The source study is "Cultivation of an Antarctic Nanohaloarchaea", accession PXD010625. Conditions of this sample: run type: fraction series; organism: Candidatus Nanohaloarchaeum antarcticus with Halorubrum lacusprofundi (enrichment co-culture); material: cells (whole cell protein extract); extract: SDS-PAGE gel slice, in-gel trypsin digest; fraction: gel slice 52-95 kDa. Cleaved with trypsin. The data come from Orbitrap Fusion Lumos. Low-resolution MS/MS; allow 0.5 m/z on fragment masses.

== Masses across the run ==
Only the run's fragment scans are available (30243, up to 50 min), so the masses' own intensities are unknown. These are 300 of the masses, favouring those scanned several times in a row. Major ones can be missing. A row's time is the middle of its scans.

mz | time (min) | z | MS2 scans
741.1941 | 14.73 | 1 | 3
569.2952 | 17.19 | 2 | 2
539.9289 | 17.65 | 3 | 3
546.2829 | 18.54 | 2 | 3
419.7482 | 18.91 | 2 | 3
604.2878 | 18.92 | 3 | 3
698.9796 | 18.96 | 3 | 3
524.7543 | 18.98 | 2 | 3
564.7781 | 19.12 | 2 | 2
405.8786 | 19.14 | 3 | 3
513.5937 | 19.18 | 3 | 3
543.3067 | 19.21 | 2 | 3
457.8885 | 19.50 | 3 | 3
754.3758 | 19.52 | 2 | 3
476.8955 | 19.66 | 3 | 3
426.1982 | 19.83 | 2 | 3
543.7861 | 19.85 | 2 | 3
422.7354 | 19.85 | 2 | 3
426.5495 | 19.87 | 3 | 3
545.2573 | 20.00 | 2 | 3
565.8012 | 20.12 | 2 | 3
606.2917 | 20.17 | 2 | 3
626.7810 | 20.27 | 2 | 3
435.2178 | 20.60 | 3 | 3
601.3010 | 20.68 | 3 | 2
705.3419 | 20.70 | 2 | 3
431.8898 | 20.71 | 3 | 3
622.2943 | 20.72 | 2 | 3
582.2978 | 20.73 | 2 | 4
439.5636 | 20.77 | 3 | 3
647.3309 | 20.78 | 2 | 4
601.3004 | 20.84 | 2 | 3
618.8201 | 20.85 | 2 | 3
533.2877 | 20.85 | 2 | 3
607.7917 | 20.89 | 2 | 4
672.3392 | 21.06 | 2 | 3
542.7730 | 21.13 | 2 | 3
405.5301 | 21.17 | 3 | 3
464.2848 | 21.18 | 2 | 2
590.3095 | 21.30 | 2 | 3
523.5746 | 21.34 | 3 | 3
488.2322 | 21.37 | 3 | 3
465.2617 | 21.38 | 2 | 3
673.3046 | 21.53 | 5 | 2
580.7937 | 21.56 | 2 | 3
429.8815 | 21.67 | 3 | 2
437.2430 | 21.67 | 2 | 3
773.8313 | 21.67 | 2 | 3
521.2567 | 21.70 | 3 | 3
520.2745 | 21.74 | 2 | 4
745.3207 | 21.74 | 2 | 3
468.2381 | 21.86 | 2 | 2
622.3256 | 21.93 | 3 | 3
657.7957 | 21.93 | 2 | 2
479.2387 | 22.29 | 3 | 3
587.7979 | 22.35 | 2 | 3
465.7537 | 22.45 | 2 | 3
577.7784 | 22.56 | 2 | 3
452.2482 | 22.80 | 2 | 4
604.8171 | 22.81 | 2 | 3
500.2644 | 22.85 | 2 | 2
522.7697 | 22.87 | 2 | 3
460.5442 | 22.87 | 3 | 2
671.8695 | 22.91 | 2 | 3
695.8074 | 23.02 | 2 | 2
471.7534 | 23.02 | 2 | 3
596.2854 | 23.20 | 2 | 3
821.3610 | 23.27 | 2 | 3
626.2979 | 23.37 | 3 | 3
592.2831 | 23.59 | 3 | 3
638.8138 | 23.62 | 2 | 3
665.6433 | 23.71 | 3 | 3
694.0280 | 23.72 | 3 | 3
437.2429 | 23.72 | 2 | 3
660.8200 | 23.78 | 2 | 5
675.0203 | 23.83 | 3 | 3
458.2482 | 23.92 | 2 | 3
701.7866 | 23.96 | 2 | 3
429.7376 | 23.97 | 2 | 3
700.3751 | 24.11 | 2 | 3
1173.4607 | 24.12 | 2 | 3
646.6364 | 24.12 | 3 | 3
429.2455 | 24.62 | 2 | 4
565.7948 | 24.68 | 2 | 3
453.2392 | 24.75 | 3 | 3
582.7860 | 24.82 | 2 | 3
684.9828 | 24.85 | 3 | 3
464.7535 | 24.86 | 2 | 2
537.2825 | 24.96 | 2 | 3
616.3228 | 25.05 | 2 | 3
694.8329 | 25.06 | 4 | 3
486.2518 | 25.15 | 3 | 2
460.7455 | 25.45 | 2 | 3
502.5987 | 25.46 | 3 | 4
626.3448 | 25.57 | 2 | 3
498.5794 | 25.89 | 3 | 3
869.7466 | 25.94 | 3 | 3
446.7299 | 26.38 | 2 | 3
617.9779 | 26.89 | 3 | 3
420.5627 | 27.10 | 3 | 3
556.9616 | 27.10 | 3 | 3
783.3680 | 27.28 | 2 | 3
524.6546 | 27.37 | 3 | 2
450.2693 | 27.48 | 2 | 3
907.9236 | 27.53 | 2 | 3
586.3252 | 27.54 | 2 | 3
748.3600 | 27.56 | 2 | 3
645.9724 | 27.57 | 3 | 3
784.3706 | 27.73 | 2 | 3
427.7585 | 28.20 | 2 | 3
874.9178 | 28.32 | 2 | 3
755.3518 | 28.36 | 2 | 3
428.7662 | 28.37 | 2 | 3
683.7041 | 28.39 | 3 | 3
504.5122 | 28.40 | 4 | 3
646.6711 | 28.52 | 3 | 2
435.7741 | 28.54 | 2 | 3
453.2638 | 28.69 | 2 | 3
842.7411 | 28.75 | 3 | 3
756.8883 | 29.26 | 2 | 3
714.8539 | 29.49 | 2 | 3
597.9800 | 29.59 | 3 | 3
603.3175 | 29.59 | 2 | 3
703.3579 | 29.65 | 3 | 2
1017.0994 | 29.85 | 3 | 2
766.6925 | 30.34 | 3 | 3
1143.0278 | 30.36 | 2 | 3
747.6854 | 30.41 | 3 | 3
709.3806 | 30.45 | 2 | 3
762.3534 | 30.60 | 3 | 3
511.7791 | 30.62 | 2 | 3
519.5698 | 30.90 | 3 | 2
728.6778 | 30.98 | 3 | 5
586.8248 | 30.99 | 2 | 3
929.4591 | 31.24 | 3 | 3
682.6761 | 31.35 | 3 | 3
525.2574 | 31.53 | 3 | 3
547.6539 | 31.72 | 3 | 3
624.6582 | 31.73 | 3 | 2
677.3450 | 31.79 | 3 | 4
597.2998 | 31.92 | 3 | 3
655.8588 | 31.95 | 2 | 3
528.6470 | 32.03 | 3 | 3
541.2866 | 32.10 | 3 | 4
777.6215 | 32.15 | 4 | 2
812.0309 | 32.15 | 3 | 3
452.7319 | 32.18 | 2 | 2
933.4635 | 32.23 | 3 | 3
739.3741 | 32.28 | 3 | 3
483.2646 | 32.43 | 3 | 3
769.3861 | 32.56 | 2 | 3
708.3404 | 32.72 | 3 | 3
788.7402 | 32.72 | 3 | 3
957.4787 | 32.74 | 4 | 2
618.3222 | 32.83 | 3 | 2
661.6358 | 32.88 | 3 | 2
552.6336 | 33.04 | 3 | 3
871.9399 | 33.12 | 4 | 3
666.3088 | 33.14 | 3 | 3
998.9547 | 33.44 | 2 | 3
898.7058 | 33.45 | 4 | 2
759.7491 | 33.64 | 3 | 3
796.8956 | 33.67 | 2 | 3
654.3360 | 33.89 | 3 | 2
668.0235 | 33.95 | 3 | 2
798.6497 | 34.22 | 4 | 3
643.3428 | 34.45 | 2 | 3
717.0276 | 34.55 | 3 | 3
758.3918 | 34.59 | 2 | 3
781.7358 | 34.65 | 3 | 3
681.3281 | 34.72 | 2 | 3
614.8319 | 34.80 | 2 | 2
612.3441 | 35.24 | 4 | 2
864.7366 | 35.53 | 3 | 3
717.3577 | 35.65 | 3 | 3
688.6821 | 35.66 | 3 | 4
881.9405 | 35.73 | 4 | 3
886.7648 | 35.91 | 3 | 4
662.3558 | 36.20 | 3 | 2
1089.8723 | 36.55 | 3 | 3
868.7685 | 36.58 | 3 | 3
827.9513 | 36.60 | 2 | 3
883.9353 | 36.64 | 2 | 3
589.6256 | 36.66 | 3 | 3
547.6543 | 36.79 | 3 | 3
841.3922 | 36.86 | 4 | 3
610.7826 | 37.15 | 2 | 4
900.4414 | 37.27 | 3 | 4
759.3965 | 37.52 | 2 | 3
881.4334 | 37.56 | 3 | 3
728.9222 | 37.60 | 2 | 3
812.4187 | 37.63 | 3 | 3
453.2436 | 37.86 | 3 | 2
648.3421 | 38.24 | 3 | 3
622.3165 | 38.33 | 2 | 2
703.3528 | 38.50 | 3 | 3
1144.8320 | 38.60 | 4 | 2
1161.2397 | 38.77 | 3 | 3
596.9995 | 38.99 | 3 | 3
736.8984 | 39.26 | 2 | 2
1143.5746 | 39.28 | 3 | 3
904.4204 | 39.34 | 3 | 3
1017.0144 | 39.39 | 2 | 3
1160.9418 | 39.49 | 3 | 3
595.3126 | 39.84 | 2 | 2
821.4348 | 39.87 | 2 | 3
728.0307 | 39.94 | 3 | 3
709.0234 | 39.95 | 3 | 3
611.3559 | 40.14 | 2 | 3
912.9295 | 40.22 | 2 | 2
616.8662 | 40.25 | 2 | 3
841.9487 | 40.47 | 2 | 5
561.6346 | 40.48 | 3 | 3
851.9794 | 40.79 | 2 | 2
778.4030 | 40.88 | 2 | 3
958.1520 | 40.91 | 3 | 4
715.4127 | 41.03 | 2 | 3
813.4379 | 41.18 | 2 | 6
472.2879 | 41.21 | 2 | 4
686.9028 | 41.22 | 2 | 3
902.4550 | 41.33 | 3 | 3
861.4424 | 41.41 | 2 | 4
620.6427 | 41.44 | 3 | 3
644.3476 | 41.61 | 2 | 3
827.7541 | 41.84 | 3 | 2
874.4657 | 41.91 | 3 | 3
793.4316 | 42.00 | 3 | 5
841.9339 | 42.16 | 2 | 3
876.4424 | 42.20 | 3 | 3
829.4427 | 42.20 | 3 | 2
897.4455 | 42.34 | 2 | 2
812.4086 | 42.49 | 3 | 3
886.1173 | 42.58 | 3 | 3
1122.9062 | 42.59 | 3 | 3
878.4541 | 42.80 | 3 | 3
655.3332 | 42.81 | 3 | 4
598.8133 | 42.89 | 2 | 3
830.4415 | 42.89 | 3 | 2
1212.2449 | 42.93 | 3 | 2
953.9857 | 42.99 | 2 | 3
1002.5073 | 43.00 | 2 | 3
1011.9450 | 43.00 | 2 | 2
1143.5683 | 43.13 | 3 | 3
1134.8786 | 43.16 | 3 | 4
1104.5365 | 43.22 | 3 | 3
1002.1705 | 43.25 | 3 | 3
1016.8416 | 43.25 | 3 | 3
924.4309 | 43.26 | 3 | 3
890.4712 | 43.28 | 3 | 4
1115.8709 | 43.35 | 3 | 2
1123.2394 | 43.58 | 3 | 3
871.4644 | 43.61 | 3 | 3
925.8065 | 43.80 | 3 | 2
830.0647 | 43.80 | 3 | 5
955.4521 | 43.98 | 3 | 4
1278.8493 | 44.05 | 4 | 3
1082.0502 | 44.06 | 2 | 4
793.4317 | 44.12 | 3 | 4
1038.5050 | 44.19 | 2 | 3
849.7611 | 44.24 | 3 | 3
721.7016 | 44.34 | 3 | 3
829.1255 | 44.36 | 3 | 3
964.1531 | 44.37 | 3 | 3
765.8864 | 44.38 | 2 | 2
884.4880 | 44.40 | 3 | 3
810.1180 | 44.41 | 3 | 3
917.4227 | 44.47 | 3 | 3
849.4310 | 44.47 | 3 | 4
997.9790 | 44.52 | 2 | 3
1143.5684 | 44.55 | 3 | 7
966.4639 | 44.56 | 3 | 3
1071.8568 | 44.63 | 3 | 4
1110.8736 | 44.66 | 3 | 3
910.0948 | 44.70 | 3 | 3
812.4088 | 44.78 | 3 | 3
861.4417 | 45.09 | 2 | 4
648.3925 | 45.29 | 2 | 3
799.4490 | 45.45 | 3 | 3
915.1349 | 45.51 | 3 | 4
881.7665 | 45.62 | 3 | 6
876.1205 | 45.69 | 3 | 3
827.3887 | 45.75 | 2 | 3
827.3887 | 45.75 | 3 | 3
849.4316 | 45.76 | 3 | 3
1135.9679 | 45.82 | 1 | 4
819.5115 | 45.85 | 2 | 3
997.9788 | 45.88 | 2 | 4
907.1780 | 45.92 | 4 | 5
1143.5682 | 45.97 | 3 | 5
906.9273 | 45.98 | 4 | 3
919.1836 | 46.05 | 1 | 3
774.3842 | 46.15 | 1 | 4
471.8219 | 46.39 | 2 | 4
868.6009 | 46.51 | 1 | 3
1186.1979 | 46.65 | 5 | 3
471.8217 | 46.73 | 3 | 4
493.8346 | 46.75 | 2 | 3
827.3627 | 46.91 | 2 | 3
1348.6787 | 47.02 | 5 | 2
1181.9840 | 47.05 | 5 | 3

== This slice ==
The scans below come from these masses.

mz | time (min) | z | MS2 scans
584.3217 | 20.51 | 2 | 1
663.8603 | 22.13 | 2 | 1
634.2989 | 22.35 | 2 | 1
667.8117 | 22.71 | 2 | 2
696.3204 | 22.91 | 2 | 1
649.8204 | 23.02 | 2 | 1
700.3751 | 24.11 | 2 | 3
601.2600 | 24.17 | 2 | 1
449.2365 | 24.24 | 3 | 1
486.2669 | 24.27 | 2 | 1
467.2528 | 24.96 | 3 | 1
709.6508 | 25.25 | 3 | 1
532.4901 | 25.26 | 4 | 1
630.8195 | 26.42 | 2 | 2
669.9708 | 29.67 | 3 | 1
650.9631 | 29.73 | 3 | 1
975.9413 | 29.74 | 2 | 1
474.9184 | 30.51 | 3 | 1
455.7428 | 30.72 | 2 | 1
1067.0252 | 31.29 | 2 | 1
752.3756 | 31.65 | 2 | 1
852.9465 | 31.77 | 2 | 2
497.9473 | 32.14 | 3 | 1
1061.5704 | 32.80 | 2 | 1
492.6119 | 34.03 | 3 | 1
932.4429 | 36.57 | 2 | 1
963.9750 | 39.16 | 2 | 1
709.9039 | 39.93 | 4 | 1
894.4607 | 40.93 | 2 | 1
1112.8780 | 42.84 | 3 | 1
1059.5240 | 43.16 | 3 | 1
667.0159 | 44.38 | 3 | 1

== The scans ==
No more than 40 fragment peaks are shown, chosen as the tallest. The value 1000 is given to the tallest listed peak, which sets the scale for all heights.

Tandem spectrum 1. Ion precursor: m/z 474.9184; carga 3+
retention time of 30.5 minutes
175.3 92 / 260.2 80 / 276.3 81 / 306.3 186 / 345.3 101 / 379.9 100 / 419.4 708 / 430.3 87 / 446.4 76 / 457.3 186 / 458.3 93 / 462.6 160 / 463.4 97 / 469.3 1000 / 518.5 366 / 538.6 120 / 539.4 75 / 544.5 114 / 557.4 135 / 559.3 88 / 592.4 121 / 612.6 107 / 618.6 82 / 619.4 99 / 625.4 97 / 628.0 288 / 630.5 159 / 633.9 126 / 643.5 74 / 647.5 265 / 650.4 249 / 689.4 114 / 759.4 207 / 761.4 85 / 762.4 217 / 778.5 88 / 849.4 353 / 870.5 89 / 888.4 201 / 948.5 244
Fragment assignments:
175.3 y1
306.3 y2
379.9 b7-H2O^2
419.4 y3
457.3 b4-H2O
469.3 prec-H2O^3
518.5 y4
557.4 b5-NH3
559.3 b10^2
612.6 y10^2
630.5 y5-NH3
643.5 b6-H2O
647.5 y5
762.4 y6
849.4 y7
948.5 y8
Call: QAFKVSDEVLMR
Assignment confidence: confident, 99%

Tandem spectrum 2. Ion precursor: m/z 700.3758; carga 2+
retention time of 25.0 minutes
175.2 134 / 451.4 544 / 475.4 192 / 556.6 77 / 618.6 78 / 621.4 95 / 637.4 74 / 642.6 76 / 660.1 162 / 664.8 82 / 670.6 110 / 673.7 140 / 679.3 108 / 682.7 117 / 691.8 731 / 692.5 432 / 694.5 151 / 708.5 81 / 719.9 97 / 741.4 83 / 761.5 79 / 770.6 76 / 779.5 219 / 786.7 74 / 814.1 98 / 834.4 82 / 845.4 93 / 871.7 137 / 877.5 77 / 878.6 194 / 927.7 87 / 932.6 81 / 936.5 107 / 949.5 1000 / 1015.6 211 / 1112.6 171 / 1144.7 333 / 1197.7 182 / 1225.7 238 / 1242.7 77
Fragment assignments:
175.2 y1
451.4 y3
475.4 b9^2
621.4 b5
637.4 y5
691.8 prec-H2O^2
692.5 b6
708.5 y6
761.5 y7-H2O
779.5 y7
834.4 b8
878.6 y8
932.6 b9-NH3
949.5 b9
1015.6 y9
1112.6 b10
1144.7 y10
1197.7 a11
1225.7 b11
Call: VREHVAAADYLR
Assignment confidence: confident, 99%

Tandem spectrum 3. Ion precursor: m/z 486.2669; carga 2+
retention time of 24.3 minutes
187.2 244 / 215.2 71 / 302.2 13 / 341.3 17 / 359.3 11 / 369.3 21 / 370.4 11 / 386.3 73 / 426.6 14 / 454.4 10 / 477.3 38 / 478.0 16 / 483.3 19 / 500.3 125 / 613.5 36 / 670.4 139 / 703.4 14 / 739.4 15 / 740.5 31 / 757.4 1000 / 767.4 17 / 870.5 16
Fragment assignments:
187.2 a2
215.2 b2
302.2 b3
359.3 b4
369.3 y3-NH3
386.3 y3
454.4 b5-H2O
477.3 prec-H2O^2
500.3 y4
613.5 y5
670.4 y6
739.4 y7-H2O
740.5 y7-NH3
757.4 y7
Call: TLSGINPNR
Assignment confidence: confident, 99%

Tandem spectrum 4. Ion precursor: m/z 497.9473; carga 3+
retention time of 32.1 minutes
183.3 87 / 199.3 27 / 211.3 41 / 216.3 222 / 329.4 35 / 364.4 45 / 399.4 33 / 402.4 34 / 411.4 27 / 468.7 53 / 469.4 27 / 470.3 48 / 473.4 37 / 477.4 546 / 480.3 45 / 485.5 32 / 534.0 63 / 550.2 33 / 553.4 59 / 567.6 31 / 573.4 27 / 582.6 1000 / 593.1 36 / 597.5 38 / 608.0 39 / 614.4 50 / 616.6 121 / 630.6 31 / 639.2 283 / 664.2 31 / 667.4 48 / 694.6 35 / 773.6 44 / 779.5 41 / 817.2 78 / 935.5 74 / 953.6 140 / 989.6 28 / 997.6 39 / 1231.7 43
Fragment assignments:
216.3 b2
329.4 b3
364.4 y6^2
402.4 y3
477.4 y8^2
534.0 y9^2
582.6 y10^2
597.5 y5-NH3
614.4 y5
639.2 y11^2
935.5 y8-H2O
953.6 y8
Call: SQIPIPELPDARR
Assignment confidence: confident, 99%

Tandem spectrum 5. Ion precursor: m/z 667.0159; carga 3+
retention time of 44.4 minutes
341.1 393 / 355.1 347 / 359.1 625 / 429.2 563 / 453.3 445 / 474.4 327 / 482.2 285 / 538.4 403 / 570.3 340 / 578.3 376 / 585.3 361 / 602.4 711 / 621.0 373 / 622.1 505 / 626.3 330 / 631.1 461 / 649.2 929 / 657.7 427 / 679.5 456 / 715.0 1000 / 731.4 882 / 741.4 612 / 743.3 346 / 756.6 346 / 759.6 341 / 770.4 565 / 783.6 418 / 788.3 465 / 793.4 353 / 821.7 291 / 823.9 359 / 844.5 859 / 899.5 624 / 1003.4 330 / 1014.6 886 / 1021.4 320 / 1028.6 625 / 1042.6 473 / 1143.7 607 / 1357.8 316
Fragment assignments:
429.2 b9^2
474.4 y4
578.3 b12^2
602.4 y5
679.5 y12^2
731.4 y6
844.5 y7
1014.6 y9
1042.6 b11
1143.7 y10
1357.8 y12
Call: AISGSPETIEGLLEQLADR
Assignment confidence: confident, 99%

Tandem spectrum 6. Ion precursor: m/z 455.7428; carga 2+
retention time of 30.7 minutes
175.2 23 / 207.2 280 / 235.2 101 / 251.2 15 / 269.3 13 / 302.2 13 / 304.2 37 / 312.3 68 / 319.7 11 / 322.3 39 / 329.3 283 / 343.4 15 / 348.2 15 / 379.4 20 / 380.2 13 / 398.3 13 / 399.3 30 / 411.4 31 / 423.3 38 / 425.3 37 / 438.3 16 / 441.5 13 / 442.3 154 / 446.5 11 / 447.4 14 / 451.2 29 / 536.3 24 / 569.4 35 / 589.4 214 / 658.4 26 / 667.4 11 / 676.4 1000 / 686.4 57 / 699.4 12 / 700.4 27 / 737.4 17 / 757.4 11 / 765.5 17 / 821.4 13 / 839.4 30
Fragment assignments:
175.2 y1
207.2 a2
235.2 b2
304.2 b3-H2O
312.3 y3-NH3
322.3 b3
329.3 y3
411.4 y7-H2O^2
425.3 y4-NH3
442.3 y4
451.2 b4-H2O
589.4 y5
658.4 y6-H2O
676.4 y6
839.4 y7
Call: AYSFIPGR
Assignment confidence: confident, 99%

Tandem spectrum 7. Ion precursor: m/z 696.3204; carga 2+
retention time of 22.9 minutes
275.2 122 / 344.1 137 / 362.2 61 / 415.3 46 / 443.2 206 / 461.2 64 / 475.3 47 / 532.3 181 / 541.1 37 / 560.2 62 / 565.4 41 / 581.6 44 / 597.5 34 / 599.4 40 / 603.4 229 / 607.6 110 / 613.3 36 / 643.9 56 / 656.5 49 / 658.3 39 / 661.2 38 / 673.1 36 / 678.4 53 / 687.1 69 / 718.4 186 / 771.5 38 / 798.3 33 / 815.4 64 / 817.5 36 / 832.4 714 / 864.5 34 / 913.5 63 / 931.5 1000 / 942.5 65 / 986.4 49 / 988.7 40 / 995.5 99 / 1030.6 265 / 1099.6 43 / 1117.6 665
Fragment assignments:
275.2 b2
344.1 b3-H2O
362.2 b3
443.2 b4-H2O
461.2 b4
475.3 y5
532.3 y6
560.2 b5
603.4 y7
718.4 y8
815.4 y9-NH3
832.4 y9
913.5 y10-H2O
931.5 y10
1030.6 y11
1099.6 y12-H2O
1117.6 y12
Call: (cam)-GC(cam)SVVNDAGGATAR
Assignment confidence: leaning, 80%
Close rivals: other, doubtful, 20%

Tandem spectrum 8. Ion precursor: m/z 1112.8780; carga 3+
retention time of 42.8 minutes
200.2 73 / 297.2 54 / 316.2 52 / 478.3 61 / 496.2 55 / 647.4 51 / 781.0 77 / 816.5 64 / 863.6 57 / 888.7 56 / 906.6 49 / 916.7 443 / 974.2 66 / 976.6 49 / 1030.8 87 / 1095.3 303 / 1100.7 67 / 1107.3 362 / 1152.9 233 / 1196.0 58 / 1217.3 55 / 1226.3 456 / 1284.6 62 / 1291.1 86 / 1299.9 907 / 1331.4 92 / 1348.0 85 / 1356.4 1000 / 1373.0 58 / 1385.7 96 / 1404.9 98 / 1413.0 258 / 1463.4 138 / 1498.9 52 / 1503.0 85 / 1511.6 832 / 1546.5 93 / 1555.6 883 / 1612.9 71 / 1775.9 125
Fragment assignments:
200.2 a2
297.2 b3-H2O
496.2 b5-NH3
781.0 y14^2
816.5 y15^2
906.6 y8
916.7 y17^2
974.2 y18^2
1030.8 y19^2
1095.3 y20^2
1107.3 prec-H2O^3
1152.9 y21^2
1226.3 y22^2
1291.1 y23-NH3^2 or y23-H2O^2
1299.9 y23^2
1348.0 y24-NH3^2
1356.4 y24^2
1413.0 y25^2
1463.4 y26^2
1503.0 y27-H2O^2
1511.6 y27^2
1546.5 y28-H2O^2
1555.6 y28^2
Call: QVSPTIIFFDELDSLAPSRGQEMGNNVSER
Assignment confidence: confident, 99%

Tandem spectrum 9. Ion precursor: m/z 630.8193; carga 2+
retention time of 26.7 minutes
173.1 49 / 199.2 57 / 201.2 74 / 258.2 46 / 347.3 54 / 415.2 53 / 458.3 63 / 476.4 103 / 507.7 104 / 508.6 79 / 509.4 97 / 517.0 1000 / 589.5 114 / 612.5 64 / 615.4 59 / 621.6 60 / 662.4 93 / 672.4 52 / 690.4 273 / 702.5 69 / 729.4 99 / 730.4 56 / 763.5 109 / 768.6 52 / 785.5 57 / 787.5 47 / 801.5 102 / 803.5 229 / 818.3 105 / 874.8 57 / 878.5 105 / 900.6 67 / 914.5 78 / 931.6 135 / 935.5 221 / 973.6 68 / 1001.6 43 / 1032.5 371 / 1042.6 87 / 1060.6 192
Fragment assignments:
173.1 a2
201.2 b2
258.2 y2-H2O
347.3 y3
476.4 y4
589.5 y5
690.4 y6
803.5 y7
931.6 y8
1042.6 y9-H2O
1060.6 y9
Call: AEEQLTIEAEK
Assignment confidence: confident, 99%

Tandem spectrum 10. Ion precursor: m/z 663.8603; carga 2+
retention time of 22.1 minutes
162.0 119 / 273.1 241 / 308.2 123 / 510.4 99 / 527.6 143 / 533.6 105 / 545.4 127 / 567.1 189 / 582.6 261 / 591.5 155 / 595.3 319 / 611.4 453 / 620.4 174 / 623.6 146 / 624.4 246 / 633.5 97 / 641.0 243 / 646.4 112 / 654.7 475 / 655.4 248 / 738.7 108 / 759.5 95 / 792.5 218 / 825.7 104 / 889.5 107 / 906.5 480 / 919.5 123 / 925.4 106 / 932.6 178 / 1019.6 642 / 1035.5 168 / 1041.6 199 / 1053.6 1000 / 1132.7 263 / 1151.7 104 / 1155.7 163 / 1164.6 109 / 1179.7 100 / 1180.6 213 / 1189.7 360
Fragment assignments:
308.2 b3
510.4 y10^2
545.4 y5
567.1 y11^2
595.3 y12^2
654.7 prec-H2O^2
932.6 y9
1019.6 y10
1053.6 a11
1132.7 y11
1189.7 y12
Call: HGISGSKDSVLAR
Assignment confidence: fairly confident, 90%

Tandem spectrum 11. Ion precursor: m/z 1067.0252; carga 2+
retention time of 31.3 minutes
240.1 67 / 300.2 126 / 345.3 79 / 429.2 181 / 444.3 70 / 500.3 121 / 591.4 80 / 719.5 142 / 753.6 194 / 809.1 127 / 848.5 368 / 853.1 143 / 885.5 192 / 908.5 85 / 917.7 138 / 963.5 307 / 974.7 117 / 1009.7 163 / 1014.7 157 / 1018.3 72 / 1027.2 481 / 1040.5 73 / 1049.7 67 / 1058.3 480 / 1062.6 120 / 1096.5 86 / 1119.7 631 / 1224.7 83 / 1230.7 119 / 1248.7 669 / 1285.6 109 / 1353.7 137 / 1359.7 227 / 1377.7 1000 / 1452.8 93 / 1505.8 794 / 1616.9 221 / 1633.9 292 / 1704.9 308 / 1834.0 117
Fragment assignments:
300.2 b3
345.3 y3
429.2 b4
444.3 y4
500.3 b5
591.4 y5
719.5 y6
753.6 y13^2
848.5 y7
853.1 y15^2
885.5 b8
908.5 y16-H2O^2
917.7 y16^2
963.5 y8
1009.7 y18^2
1014.7 b9
1058.3 prec-H2O^2
1062.6 y9
1119.7 y10
1230.7 y11-H2O
1248.7 y11
1285.6 b12
1359.7 y12-H2O
1377.7 y12
1505.8 y13
1616.9 y14-NH3
1633.9 y14
1704.9 y15
1834.0 y16
Call: DALEAQKEEGVDEQFVGIR
Assignment confidence: confident, 99%

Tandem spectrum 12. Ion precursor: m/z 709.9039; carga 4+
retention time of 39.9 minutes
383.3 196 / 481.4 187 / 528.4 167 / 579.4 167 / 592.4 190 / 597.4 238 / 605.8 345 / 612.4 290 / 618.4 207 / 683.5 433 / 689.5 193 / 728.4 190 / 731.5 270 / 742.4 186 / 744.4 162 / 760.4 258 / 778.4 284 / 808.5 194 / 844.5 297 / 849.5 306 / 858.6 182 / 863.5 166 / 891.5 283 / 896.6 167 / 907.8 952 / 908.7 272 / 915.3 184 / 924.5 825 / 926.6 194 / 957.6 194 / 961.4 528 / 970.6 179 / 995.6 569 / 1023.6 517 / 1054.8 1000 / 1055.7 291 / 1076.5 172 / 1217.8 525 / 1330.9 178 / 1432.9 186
Fragment assignments:
605.8 y16^3
612.4 b5
618.4 y5
683.5 b6
731.5 y6
844.5 y7
849.5 b8-H2O
896.6 a9
907.8 y16^2
924.5 b9
957.6 y8
995.6 a10
1023.6 b10
1054.8 y9
1055.7 y9+i
1217.8 y10
1330.9 y11
Call: QRLVDAPSGVPGVETLYPLLLESVRK
Assignment confidence: fairly confident, 90%

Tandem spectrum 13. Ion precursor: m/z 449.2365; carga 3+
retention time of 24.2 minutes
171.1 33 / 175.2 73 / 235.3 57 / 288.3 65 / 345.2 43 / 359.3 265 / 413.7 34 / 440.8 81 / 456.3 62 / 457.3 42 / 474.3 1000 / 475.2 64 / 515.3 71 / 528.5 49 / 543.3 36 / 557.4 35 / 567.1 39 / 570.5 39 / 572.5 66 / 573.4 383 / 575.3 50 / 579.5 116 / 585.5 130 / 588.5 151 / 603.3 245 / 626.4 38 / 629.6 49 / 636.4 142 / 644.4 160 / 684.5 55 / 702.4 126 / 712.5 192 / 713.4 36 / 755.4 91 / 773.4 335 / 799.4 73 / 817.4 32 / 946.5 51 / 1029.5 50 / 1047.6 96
Fragment assignments:
171.1 b2
175.2 y1
288.3 y2
359.3 y3
456.3 y4-H2O
474.3 y4
475.2 y4+i
515.3 b5
573.4 y5
579.5 y10-H2O^2
588.5 y10^2
626.4 b6-H2O
644.4 b6
684.5 y6-H2O
702.4 y6
755.4 b7-H2O
773.4 b7
946.5 y8
1029.5 y9-H2O
1047.6 y9
Call: AVKTDEEVDAIR
Assignment confidence: confident, 99%

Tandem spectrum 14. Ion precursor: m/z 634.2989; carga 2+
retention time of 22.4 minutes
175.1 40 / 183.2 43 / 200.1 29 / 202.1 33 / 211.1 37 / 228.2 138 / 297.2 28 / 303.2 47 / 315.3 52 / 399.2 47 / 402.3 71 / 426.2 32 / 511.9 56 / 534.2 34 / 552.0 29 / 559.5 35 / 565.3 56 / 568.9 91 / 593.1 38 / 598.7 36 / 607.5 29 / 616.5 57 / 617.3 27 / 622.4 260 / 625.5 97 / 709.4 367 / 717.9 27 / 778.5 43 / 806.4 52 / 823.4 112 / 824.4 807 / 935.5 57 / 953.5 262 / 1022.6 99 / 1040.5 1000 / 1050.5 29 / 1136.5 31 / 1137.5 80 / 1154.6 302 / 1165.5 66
Fragment assignments:
175.1 y1
200.1 a2
211.1 b2-NH3
228.2 b2
297.2 b3-H2O
303.2 y2
315.3 b3
402.3 y3
426.2 b4-H2O
565.3 y4
568.9 y10-H2O^2
622.4 y5
625.5 prec-H2O^2
709.4 y6
806.4 y7-H2O
824.4 y7
935.5 y8-H2O
953.5 y8
1022.6 y9-H2O
1040.5 y9
1136.5 y10-H2O
1137.5 y10-NH3
1154.6 y10
Call: INSEN(deam)SGYVQR
Assignment confidence: confident, 99%

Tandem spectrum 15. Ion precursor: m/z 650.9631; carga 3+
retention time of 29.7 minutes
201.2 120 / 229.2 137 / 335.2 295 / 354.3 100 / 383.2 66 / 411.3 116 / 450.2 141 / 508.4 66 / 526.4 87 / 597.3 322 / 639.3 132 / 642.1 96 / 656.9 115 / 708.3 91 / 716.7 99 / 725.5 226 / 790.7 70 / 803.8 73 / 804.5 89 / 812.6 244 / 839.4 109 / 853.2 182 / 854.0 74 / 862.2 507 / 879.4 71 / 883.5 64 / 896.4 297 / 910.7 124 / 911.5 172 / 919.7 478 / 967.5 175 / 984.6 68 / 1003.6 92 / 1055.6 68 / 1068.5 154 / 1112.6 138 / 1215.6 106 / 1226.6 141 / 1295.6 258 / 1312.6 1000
Fragment assignments:
201.2 a2
229.2 b2
335.2 y2
450.2 y3
597.3 y4
639.3 b6
656.9 y11^2
708.3 y5-NH3
725.5 y12^2 or y5
812.6 y14^2
839.4 y6
862.2 y15^2
879.4 y7-NH3
883.5 b8
896.4 y7
919.7 y16^2
967.5 y8
984.6 b9
1055.6 b10
1068.5 y9
1112.6 b11
1215.6 y10
1226.6 b12
1295.6 y11-NH3
1312.6 y11
Call: LDVSSHPFTAGNQFDC(cam)R
Assignment confidence: confident, 99%

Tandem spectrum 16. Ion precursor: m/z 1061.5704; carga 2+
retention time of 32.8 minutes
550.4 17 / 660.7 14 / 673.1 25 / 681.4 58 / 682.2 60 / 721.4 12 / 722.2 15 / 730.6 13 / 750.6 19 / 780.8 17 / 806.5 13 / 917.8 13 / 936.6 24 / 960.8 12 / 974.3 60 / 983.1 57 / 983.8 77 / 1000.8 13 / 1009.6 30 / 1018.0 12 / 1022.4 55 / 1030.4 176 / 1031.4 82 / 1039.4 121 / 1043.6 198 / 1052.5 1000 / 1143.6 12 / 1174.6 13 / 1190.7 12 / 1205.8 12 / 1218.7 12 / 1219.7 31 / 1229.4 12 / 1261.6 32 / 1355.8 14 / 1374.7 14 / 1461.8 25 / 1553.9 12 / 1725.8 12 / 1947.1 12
Fragment assignments:
550.4 y4
681.4 y11^2
750.6 y6
936.6 y8
974.3 b17^2
1052.5 prec-H2O^2
1947.1 b17
Call: TISIETDRLRGEAEYVLR via the M+1 peak
Assignment confidence: fairly confident, 90%

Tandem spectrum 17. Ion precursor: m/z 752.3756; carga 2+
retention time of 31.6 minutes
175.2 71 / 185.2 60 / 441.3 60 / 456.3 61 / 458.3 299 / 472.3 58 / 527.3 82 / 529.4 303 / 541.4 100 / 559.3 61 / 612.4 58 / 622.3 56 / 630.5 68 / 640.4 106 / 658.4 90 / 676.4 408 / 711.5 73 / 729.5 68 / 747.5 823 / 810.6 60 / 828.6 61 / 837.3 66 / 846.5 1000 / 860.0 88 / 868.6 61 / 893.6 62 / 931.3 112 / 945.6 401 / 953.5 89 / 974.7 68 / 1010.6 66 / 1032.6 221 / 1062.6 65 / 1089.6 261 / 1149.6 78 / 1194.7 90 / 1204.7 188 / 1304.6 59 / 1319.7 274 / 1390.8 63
Fragment assignments:
175.2 y1
185.2 b2
441.3 y4-NH3
458.3 y4
472.3 b5
529.4 y5
541.4 b6-H2O
559.3 b6
640.4 b7-H2O
658.4 b7
676.4 y6
747.5 y7
810.6 b9-H2O
846.5 y8
945.6 y9
1032.6 y10
1089.6 y11
1204.7 y12
1319.7 y13
1390.8 y14
Call: LADDGSVVAFAPADR
Assignment confidence: confident, 99%

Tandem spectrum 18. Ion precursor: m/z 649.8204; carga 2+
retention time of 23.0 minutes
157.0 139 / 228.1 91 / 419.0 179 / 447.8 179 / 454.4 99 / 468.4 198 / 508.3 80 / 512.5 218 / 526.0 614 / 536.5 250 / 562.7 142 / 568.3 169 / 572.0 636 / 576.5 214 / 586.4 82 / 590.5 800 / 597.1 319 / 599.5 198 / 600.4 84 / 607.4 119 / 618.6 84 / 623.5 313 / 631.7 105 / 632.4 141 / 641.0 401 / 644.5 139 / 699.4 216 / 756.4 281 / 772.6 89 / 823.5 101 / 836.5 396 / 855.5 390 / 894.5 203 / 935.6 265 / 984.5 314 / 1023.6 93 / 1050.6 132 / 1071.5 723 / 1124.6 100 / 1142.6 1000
Fragment assignments:
157.0 b2
228.1 b3
419.0 b8^2
468.4 b9^2
526.0 b10^2
536.5 y9^2
572.0 y10^2
590.5 b11^2
641.0 prec-H2O^2
699.4 b7
756.4 y6
836.5 b8
855.5 y7
935.6 b9
984.5 y8
1050.6 b10
1071.5 y9
1124.6 y10-H2O
1142.6 y10
Call: GVASEVRHVDET
Assignment confidence: confident, 99%

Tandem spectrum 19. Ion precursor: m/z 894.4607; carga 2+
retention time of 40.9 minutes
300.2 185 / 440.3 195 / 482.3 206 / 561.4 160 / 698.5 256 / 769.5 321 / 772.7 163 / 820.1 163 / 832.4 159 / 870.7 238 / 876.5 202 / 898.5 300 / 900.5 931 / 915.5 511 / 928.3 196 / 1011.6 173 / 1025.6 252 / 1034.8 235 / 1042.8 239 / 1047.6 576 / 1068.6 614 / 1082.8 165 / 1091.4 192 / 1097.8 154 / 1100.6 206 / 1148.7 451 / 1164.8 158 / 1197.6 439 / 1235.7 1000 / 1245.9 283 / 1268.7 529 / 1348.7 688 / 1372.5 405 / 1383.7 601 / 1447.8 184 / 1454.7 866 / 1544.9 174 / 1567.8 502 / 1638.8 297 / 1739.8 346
Fragment assignments:
440.3 b4
900.5 y8
1047.6 y9
1148.7 y10
1197.6 b11-H2O
1235.7 y11
1348.7 y12
1447.8 y13
1544.9 y14
Call: GWPVLSTFPETMPGLR
Assignment confidence: fairly confident, 90%

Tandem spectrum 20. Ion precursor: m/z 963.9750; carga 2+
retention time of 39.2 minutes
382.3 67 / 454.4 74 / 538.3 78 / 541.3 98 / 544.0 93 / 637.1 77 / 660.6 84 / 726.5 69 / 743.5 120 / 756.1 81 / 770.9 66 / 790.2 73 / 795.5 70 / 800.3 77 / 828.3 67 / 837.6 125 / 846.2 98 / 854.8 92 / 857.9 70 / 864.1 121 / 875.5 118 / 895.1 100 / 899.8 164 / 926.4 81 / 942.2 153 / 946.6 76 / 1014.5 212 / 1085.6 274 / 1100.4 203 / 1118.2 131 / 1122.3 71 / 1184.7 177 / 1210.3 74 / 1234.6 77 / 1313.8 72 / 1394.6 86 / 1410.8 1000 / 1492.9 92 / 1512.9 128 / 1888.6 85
Fragment assignments:
538.3 y4
726.5 b8-NH3
743.5 b8
800.3 y14^2
864.1 y16^2
899.8 y7
1014.5 y8
1085.6 y9
1184.7 y10
1313.8 y11
1410.8 y12
Call: VTAGSTPEVADFVDSLYR
Assignment confidence: confident, 99%

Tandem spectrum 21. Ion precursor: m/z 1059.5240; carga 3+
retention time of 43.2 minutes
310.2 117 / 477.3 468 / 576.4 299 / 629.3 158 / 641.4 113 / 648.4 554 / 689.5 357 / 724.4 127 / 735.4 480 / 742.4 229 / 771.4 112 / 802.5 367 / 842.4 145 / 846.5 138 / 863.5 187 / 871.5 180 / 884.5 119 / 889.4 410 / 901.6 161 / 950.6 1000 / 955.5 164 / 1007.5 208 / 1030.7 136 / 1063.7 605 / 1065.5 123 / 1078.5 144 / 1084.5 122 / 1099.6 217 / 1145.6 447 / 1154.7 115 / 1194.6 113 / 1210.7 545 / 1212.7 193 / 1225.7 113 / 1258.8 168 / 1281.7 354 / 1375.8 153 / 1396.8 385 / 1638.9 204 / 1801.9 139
Fragment assignments:
310.2 y2
629.3 b8
641.4 y11^2
648.4 y5
724.4 b9-H2O
735.4 y6
742.4 b9
846.5 y7-NH3
863.5 y7
871.5 b10-H2O
889.4 b10
901.6 y15^2
950.6 y8
1030.7 y17-H2O^2
1063.7 y9
1099.6 b12
1210.7 y10
1212.7 b13
1281.7 y11
1375.8 b14
1396.8 y12
1638.9 y14
1801.9 y15
Call: GGAEGGAELFPILYYNQDAFLSQSPQLYK
Assignment confidence: confident, 99%

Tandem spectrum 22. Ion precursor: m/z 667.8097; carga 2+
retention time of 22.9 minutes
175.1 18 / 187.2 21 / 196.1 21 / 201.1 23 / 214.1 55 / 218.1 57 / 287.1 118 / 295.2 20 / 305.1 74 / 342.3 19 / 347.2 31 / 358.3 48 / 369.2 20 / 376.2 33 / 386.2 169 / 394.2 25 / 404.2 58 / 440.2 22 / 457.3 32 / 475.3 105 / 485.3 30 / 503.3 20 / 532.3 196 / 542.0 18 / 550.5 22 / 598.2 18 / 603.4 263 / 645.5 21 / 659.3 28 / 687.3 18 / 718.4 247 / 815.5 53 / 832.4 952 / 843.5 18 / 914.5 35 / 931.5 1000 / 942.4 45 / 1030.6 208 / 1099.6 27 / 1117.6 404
Fragment assignments:
175.1 y1
201.1 b2-NH3
218.1 b2
287.1 b3-H2O
305.1 b3
347.2 y3
376.2 a4
386.2 b4-H2O
404.2 b4
475.3 y5
485.3 b5-H2O
503.3 b5
532.3 y6
550.5 y12-H2O^2
603.4 y7
718.4 y8
815.5 y9-NH3
832.4 y9
914.5 y10-NH3
931.5 y10
1030.6 y11
1099.6 y12-H2O
1117.6 y12
Call: GC(cam)SVVNDAGGATAR
Assignment confidence: confident, 99%

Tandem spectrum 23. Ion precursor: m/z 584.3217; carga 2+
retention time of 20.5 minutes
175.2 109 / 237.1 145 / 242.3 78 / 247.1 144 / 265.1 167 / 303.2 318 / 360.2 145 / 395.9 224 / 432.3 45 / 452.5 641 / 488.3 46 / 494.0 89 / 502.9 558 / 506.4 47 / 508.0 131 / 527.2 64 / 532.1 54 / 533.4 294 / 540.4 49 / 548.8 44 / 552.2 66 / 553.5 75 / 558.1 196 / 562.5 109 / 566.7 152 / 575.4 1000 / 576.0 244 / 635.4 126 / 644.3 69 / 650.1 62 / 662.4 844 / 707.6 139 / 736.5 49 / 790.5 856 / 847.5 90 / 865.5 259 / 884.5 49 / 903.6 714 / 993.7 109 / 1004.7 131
Fragment assignments:
175.2 y1
237.1 a2
247.1 b2-H2O
265.1 b2
360.2 b3-H2O
395.9 y6^2
432.3 y3
452.5 y7^2
488.3 b4-H2O
494.0 y8-H2O^2
502.9 y8^2
506.4 b4
533.4 y4
575.4 prec-H2O^2
635.4 b5
644.3 y5-H2O
662.4 y5
736.5 b6
790.5 y6
847.5 b7-NH3
903.6 y7
993.7 b8
1004.7 y8
Call: YTLKETKER
Assignment confidence: confident, 98%

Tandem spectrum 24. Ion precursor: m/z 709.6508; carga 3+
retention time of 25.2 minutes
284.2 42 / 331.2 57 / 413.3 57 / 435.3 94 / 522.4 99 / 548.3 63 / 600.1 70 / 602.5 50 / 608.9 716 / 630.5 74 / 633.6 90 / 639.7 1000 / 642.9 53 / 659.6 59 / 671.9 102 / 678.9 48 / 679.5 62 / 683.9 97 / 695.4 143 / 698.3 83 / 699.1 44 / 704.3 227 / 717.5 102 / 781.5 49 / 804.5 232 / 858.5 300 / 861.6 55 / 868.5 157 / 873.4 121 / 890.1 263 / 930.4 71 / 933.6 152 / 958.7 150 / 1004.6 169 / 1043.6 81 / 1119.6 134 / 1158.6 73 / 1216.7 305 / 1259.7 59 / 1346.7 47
Fragment assignments:
331.2 b3-H2O
435.3 y4
522.4 y9^2
548.3 y5
630.5 y11^2
639.7 y17^3
671.9 y18^3
695.4 y6
858.5 y7
861.6 y15^2
868.5 b8
890.1 y16^2
958.7 y17^2
1043.6 y9
1158.6 y10
1259.7 y11
1346.7 y12
Call: NPHGC(cam)NTSTDGKYFIC(cam)AGK
Assignment confidence: confident, 99%

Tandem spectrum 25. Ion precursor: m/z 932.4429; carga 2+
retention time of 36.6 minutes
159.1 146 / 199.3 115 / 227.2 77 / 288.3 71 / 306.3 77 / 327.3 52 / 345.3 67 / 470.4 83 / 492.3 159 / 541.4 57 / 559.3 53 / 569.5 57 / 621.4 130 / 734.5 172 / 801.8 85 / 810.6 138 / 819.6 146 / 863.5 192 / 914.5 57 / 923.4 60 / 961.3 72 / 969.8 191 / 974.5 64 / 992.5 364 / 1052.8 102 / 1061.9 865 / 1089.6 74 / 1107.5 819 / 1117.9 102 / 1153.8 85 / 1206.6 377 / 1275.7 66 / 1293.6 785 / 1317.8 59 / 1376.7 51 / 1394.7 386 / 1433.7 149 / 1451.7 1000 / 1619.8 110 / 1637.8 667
Fragment assignments:
159.1 imm. W
199.3 a2
227.2 b2
288.3 y2-H2O
306.3 y2
470.4 b4
492.3 y4
621.4 y5
734.5 y6
810.6 y14-H2O^2
819.6 y14^2
863.5 y7
923.4 prec-H2O^2
974.5 y8-H2O
992.5 y8
1089.6 y9-H2O
1107.5 y9
1206.6 y10
1275.7 y11-H2O
1293.6 y11
1376.7 y12-H2O
1394.7 y12
1433.7 y13-H2O
1451.7 y13
1619.8 y14-H2O
1637.8 y14
Call: IIWGTSVDEELEGEMR
Assignment confidence: confident, 99%

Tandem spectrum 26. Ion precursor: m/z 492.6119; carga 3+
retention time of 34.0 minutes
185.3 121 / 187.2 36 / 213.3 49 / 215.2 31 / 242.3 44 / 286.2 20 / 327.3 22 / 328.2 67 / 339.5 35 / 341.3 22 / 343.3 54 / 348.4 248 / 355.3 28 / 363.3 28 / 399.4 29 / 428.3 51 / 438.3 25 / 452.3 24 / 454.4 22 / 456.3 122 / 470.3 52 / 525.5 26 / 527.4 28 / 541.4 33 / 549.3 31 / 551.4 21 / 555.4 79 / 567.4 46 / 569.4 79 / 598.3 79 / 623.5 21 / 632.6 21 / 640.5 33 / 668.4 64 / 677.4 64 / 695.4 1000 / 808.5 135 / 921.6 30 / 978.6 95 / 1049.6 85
Fragment assignments:
185.3 a2
187.2 y2-NH3
213.3 b2
328.2 b3
348.4 y7^2
525.5 y11^2
527.4 a6
541.4 y5
555.4 b6
598.3 y6
632.6 y13^2
668.4 b7
677.4 y7-H2O
695.4 y7
808.5 y8
921.6 y9
978.6 y10
1049.6 y11
Call: LVDVAGLIPGAHEGK
Assignment confidence: confident, 99%

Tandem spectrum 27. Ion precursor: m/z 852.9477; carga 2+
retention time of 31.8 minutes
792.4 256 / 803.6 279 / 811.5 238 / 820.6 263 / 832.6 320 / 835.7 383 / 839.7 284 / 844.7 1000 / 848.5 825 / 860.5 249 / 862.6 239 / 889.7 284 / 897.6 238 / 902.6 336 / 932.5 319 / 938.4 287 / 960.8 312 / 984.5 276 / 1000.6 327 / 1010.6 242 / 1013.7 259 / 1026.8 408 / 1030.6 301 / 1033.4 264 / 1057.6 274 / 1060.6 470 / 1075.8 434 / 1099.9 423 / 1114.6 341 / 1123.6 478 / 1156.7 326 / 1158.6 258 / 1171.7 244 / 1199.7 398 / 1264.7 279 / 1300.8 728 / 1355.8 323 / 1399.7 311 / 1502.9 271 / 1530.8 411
Fragment assignments:
803.6 y7
902.6 b8
932.5 y8
984.5 b9-NH3
1060.6 y9
1114.6 b10
1171.7 b11
1300.8 b12
1399.7 b13
1530.8 b14
Call: FGQGVRQEVLGEVMR
Assignment confidence: fairly confident, 95%

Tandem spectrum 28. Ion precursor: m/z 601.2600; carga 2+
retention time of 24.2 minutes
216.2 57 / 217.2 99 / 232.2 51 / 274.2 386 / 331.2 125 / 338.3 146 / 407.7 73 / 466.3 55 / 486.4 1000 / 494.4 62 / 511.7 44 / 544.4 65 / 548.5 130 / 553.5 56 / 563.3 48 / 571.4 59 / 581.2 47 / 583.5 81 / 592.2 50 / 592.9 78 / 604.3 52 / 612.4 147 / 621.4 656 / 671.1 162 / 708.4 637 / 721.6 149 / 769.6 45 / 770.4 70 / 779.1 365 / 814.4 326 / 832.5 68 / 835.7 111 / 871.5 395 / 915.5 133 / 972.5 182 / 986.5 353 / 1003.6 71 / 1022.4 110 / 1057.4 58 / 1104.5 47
Fragment assignments:
216.2 b3
232.2 y2
331.2 b4
466.3 a5
563.3 b6-H2O
581.2 b6
604.3 y5-NH3
621.4 y5
708.4 y6
871.5 y7
986.5 y8
1057.4 y9
Call: SGADYSPYEGR
Assignment confidence: confident, 99%

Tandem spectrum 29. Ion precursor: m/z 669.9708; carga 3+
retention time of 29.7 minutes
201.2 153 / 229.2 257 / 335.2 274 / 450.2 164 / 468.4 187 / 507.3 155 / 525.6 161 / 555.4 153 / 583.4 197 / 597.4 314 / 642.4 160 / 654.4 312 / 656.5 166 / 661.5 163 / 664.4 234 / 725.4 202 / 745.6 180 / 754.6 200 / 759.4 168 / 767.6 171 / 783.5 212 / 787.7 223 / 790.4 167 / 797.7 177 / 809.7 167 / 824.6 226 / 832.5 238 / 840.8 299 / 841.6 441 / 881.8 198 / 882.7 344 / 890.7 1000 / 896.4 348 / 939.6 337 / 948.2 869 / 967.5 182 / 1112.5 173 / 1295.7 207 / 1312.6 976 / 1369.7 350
Against scan 15, the neutral mass is about 57.02 Da heavier. Shared peaks include that scan's b2, y2, y3, y4, y7, y8 and y11. Shifted by that mass, divided by the ion's charge: scan 15's b10 to 1112.5, y14^2 to 840.8, y15^2 to 890.7, y16^2 to 948.2.
Fragment assignments:
201.2 a2
229.2 b2
335.2 y2
450.2 y3
597.4 y4
642.4 b12^2
664.4 prec-H2O^3
725.4 y5
797.7 y13^2
840.8 y14^2
890.7 y15^2
896.4 y7
948.2 y16^2
967.5 y8
1112.5 b10
1295.7 y11-NH3
1312.6 y11
Call: LDVSSH(cam)PFTAGNQFDC(cam)R
Assignment confidence: leaning, 70%
Close rivals: other, doubtful, 30%

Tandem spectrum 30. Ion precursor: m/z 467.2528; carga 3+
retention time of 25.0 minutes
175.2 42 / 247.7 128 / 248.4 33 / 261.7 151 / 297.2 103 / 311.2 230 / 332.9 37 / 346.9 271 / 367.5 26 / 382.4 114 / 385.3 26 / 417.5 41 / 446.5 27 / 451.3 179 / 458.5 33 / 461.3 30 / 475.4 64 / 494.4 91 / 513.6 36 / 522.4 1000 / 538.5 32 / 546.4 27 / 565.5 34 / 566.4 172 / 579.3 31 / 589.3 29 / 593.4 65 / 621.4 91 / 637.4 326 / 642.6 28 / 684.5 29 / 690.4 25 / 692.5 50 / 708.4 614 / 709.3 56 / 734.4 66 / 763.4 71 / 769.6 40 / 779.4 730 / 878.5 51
The same neutral mass as scan 2, in a different charge state and at about the same time. Shared peaks include scan 2's b6, b9^2, y1, y3, y5, y6, y7 and y8.
Fragment assignments:
175.2 y1
261.7 b4^2
311.2 b5^2
346.9 b6^2
382.4 b7^2 or y10^3
385.3 b3
451.3 y3
475.4 b9^2
494.4 a4
522.4 b4
566.4 y4
593.4 a5
621.4 b5
637.4 y5
690.4 y6-H2O
692.5 b6
708.4 y6
709.3 y6+i
763.4 b7
779.4 y7
878.5 y8
Call: VREHVAAADYLR
Assignment confidence: confident, 99%

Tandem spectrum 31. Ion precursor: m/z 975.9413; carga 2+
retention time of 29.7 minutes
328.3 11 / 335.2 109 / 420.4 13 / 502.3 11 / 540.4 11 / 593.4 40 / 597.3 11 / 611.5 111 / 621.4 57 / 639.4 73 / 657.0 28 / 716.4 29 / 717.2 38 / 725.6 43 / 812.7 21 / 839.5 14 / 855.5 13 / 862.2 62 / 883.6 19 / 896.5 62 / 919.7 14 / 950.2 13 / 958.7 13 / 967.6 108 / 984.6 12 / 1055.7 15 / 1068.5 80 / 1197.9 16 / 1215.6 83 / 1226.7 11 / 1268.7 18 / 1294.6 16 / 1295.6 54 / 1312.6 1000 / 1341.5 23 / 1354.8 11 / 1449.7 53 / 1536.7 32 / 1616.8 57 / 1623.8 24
The same neutral mass as scan 15, in a different charge state and at about the same time. Shared peaks include that scan's y6, y7, y9, y10, y11, y11^2, y14^2 and y15^2.
Fragment assignments:
335.2 y2
502.3 b5
597.3 y4
611.5 a6
621.4 b6-H2O
639.4 b6
657.0 y11^2
716.4 y12-H2O^2
725.6 y12^2
812.7 y14^2
839.5 y6
862.2 y15^2
896.5 y7
984.6 b9
1055.7 b10
1068.5 y9
1215.6 y10
1226.7 b12
1294.6 y11-H2O
1295.6 y11-NH3
1312.6 y11
1354.8 b13
1449.7 y12
1536.7 y13
1616.8 b15
1623.8 y14
Call: LDVSSHPFTAGNQFDC(cam)R
Assignment confidence: confident, 99%

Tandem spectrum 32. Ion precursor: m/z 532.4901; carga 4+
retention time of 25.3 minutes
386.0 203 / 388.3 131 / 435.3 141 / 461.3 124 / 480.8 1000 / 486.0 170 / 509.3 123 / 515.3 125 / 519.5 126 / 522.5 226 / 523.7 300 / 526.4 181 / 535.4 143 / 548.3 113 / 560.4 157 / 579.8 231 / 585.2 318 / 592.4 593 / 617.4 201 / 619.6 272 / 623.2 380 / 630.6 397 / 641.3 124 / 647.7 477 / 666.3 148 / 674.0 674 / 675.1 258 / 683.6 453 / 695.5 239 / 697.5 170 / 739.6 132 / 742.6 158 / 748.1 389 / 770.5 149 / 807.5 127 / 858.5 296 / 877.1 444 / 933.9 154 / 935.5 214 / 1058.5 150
The same neutral mass as scan 24, in a different charge state and at about the same time. The peaks in common include scan 24's y4, y5, y6, y7, y9^2 and y11^2.
Fragment assignments:
435.3 y4
522.5 y9^2
548.3 y5
579.8 y10^2
630.6 y11^2
674.0 y12^2
695.5 y6
858.5 y7
Call: NPHGC(cam)NTSTDGKYFIC(cam)AGK
Assignment confidence: fairly confident, 90%

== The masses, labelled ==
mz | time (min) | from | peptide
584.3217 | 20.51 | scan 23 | YTLKETKER
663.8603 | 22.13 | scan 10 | HGISGSKDSVLAR
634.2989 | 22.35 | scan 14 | INSEN(deam)SGYVQR
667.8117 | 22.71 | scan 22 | GC(cam)SVVNDAGGATAR
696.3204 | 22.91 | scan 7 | (cam)-GC(cam)SVVNDAGGATAR (uncertain)
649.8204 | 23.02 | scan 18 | GVASEVRHVDET
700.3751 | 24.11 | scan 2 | VREHVAAADYLR
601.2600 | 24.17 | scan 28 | SGADYSPYEGR
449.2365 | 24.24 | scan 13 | AVKTDEEVDAIR
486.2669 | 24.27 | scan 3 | TLSGINPNR
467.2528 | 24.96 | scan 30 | VREHVAAADYLR
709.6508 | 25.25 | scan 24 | NPHGC(cam)NTSTDGKYFIC(cam)AGK
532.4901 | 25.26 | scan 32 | NPHGC(cam)NTSTDGKYFIC(cam)AGK
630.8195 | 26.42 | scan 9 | AEEQLTIEAEK
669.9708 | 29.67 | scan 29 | LDVSSH(cam)PFTAGNQFDC(cam)R (uncertain)
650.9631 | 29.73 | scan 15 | LDVSSHPFTAGNQFDC(cam)R
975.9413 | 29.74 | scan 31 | LDVSSHPFTAGNQFDC(cam)R
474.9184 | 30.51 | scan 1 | QAFKVSDEVLMR
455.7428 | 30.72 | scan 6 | AYSFIPGR
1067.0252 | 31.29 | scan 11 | DALEAQKEEGVDEQFVGIR
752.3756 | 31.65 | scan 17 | LADDGSVVAFAPADR
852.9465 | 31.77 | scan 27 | FGQGVRQEVLGEVMR
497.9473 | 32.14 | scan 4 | SQIPIPELPDARR
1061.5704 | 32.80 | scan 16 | TISIETDRLRGEAEYVLR via the M+1 peak
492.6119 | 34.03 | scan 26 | LVDVAGLIPGAHEGK
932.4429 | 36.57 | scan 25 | IIWGTSVDEELEGEMR
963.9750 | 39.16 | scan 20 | VTAGSTPEVADFVDSLYR
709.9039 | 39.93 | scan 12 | QRLVDAPSGVPGVETLYPLLLESVRK
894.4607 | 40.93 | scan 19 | GWPVLSTFPETMPGLR
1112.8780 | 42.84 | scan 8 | QVSPTIIFFDELDSLAPSRGQEMGNNVSER
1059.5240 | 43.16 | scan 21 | GGAEGGAELFPILYYNQDAFLSQSPQLYK
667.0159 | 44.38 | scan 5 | AISGSPETIEGLLEQLADR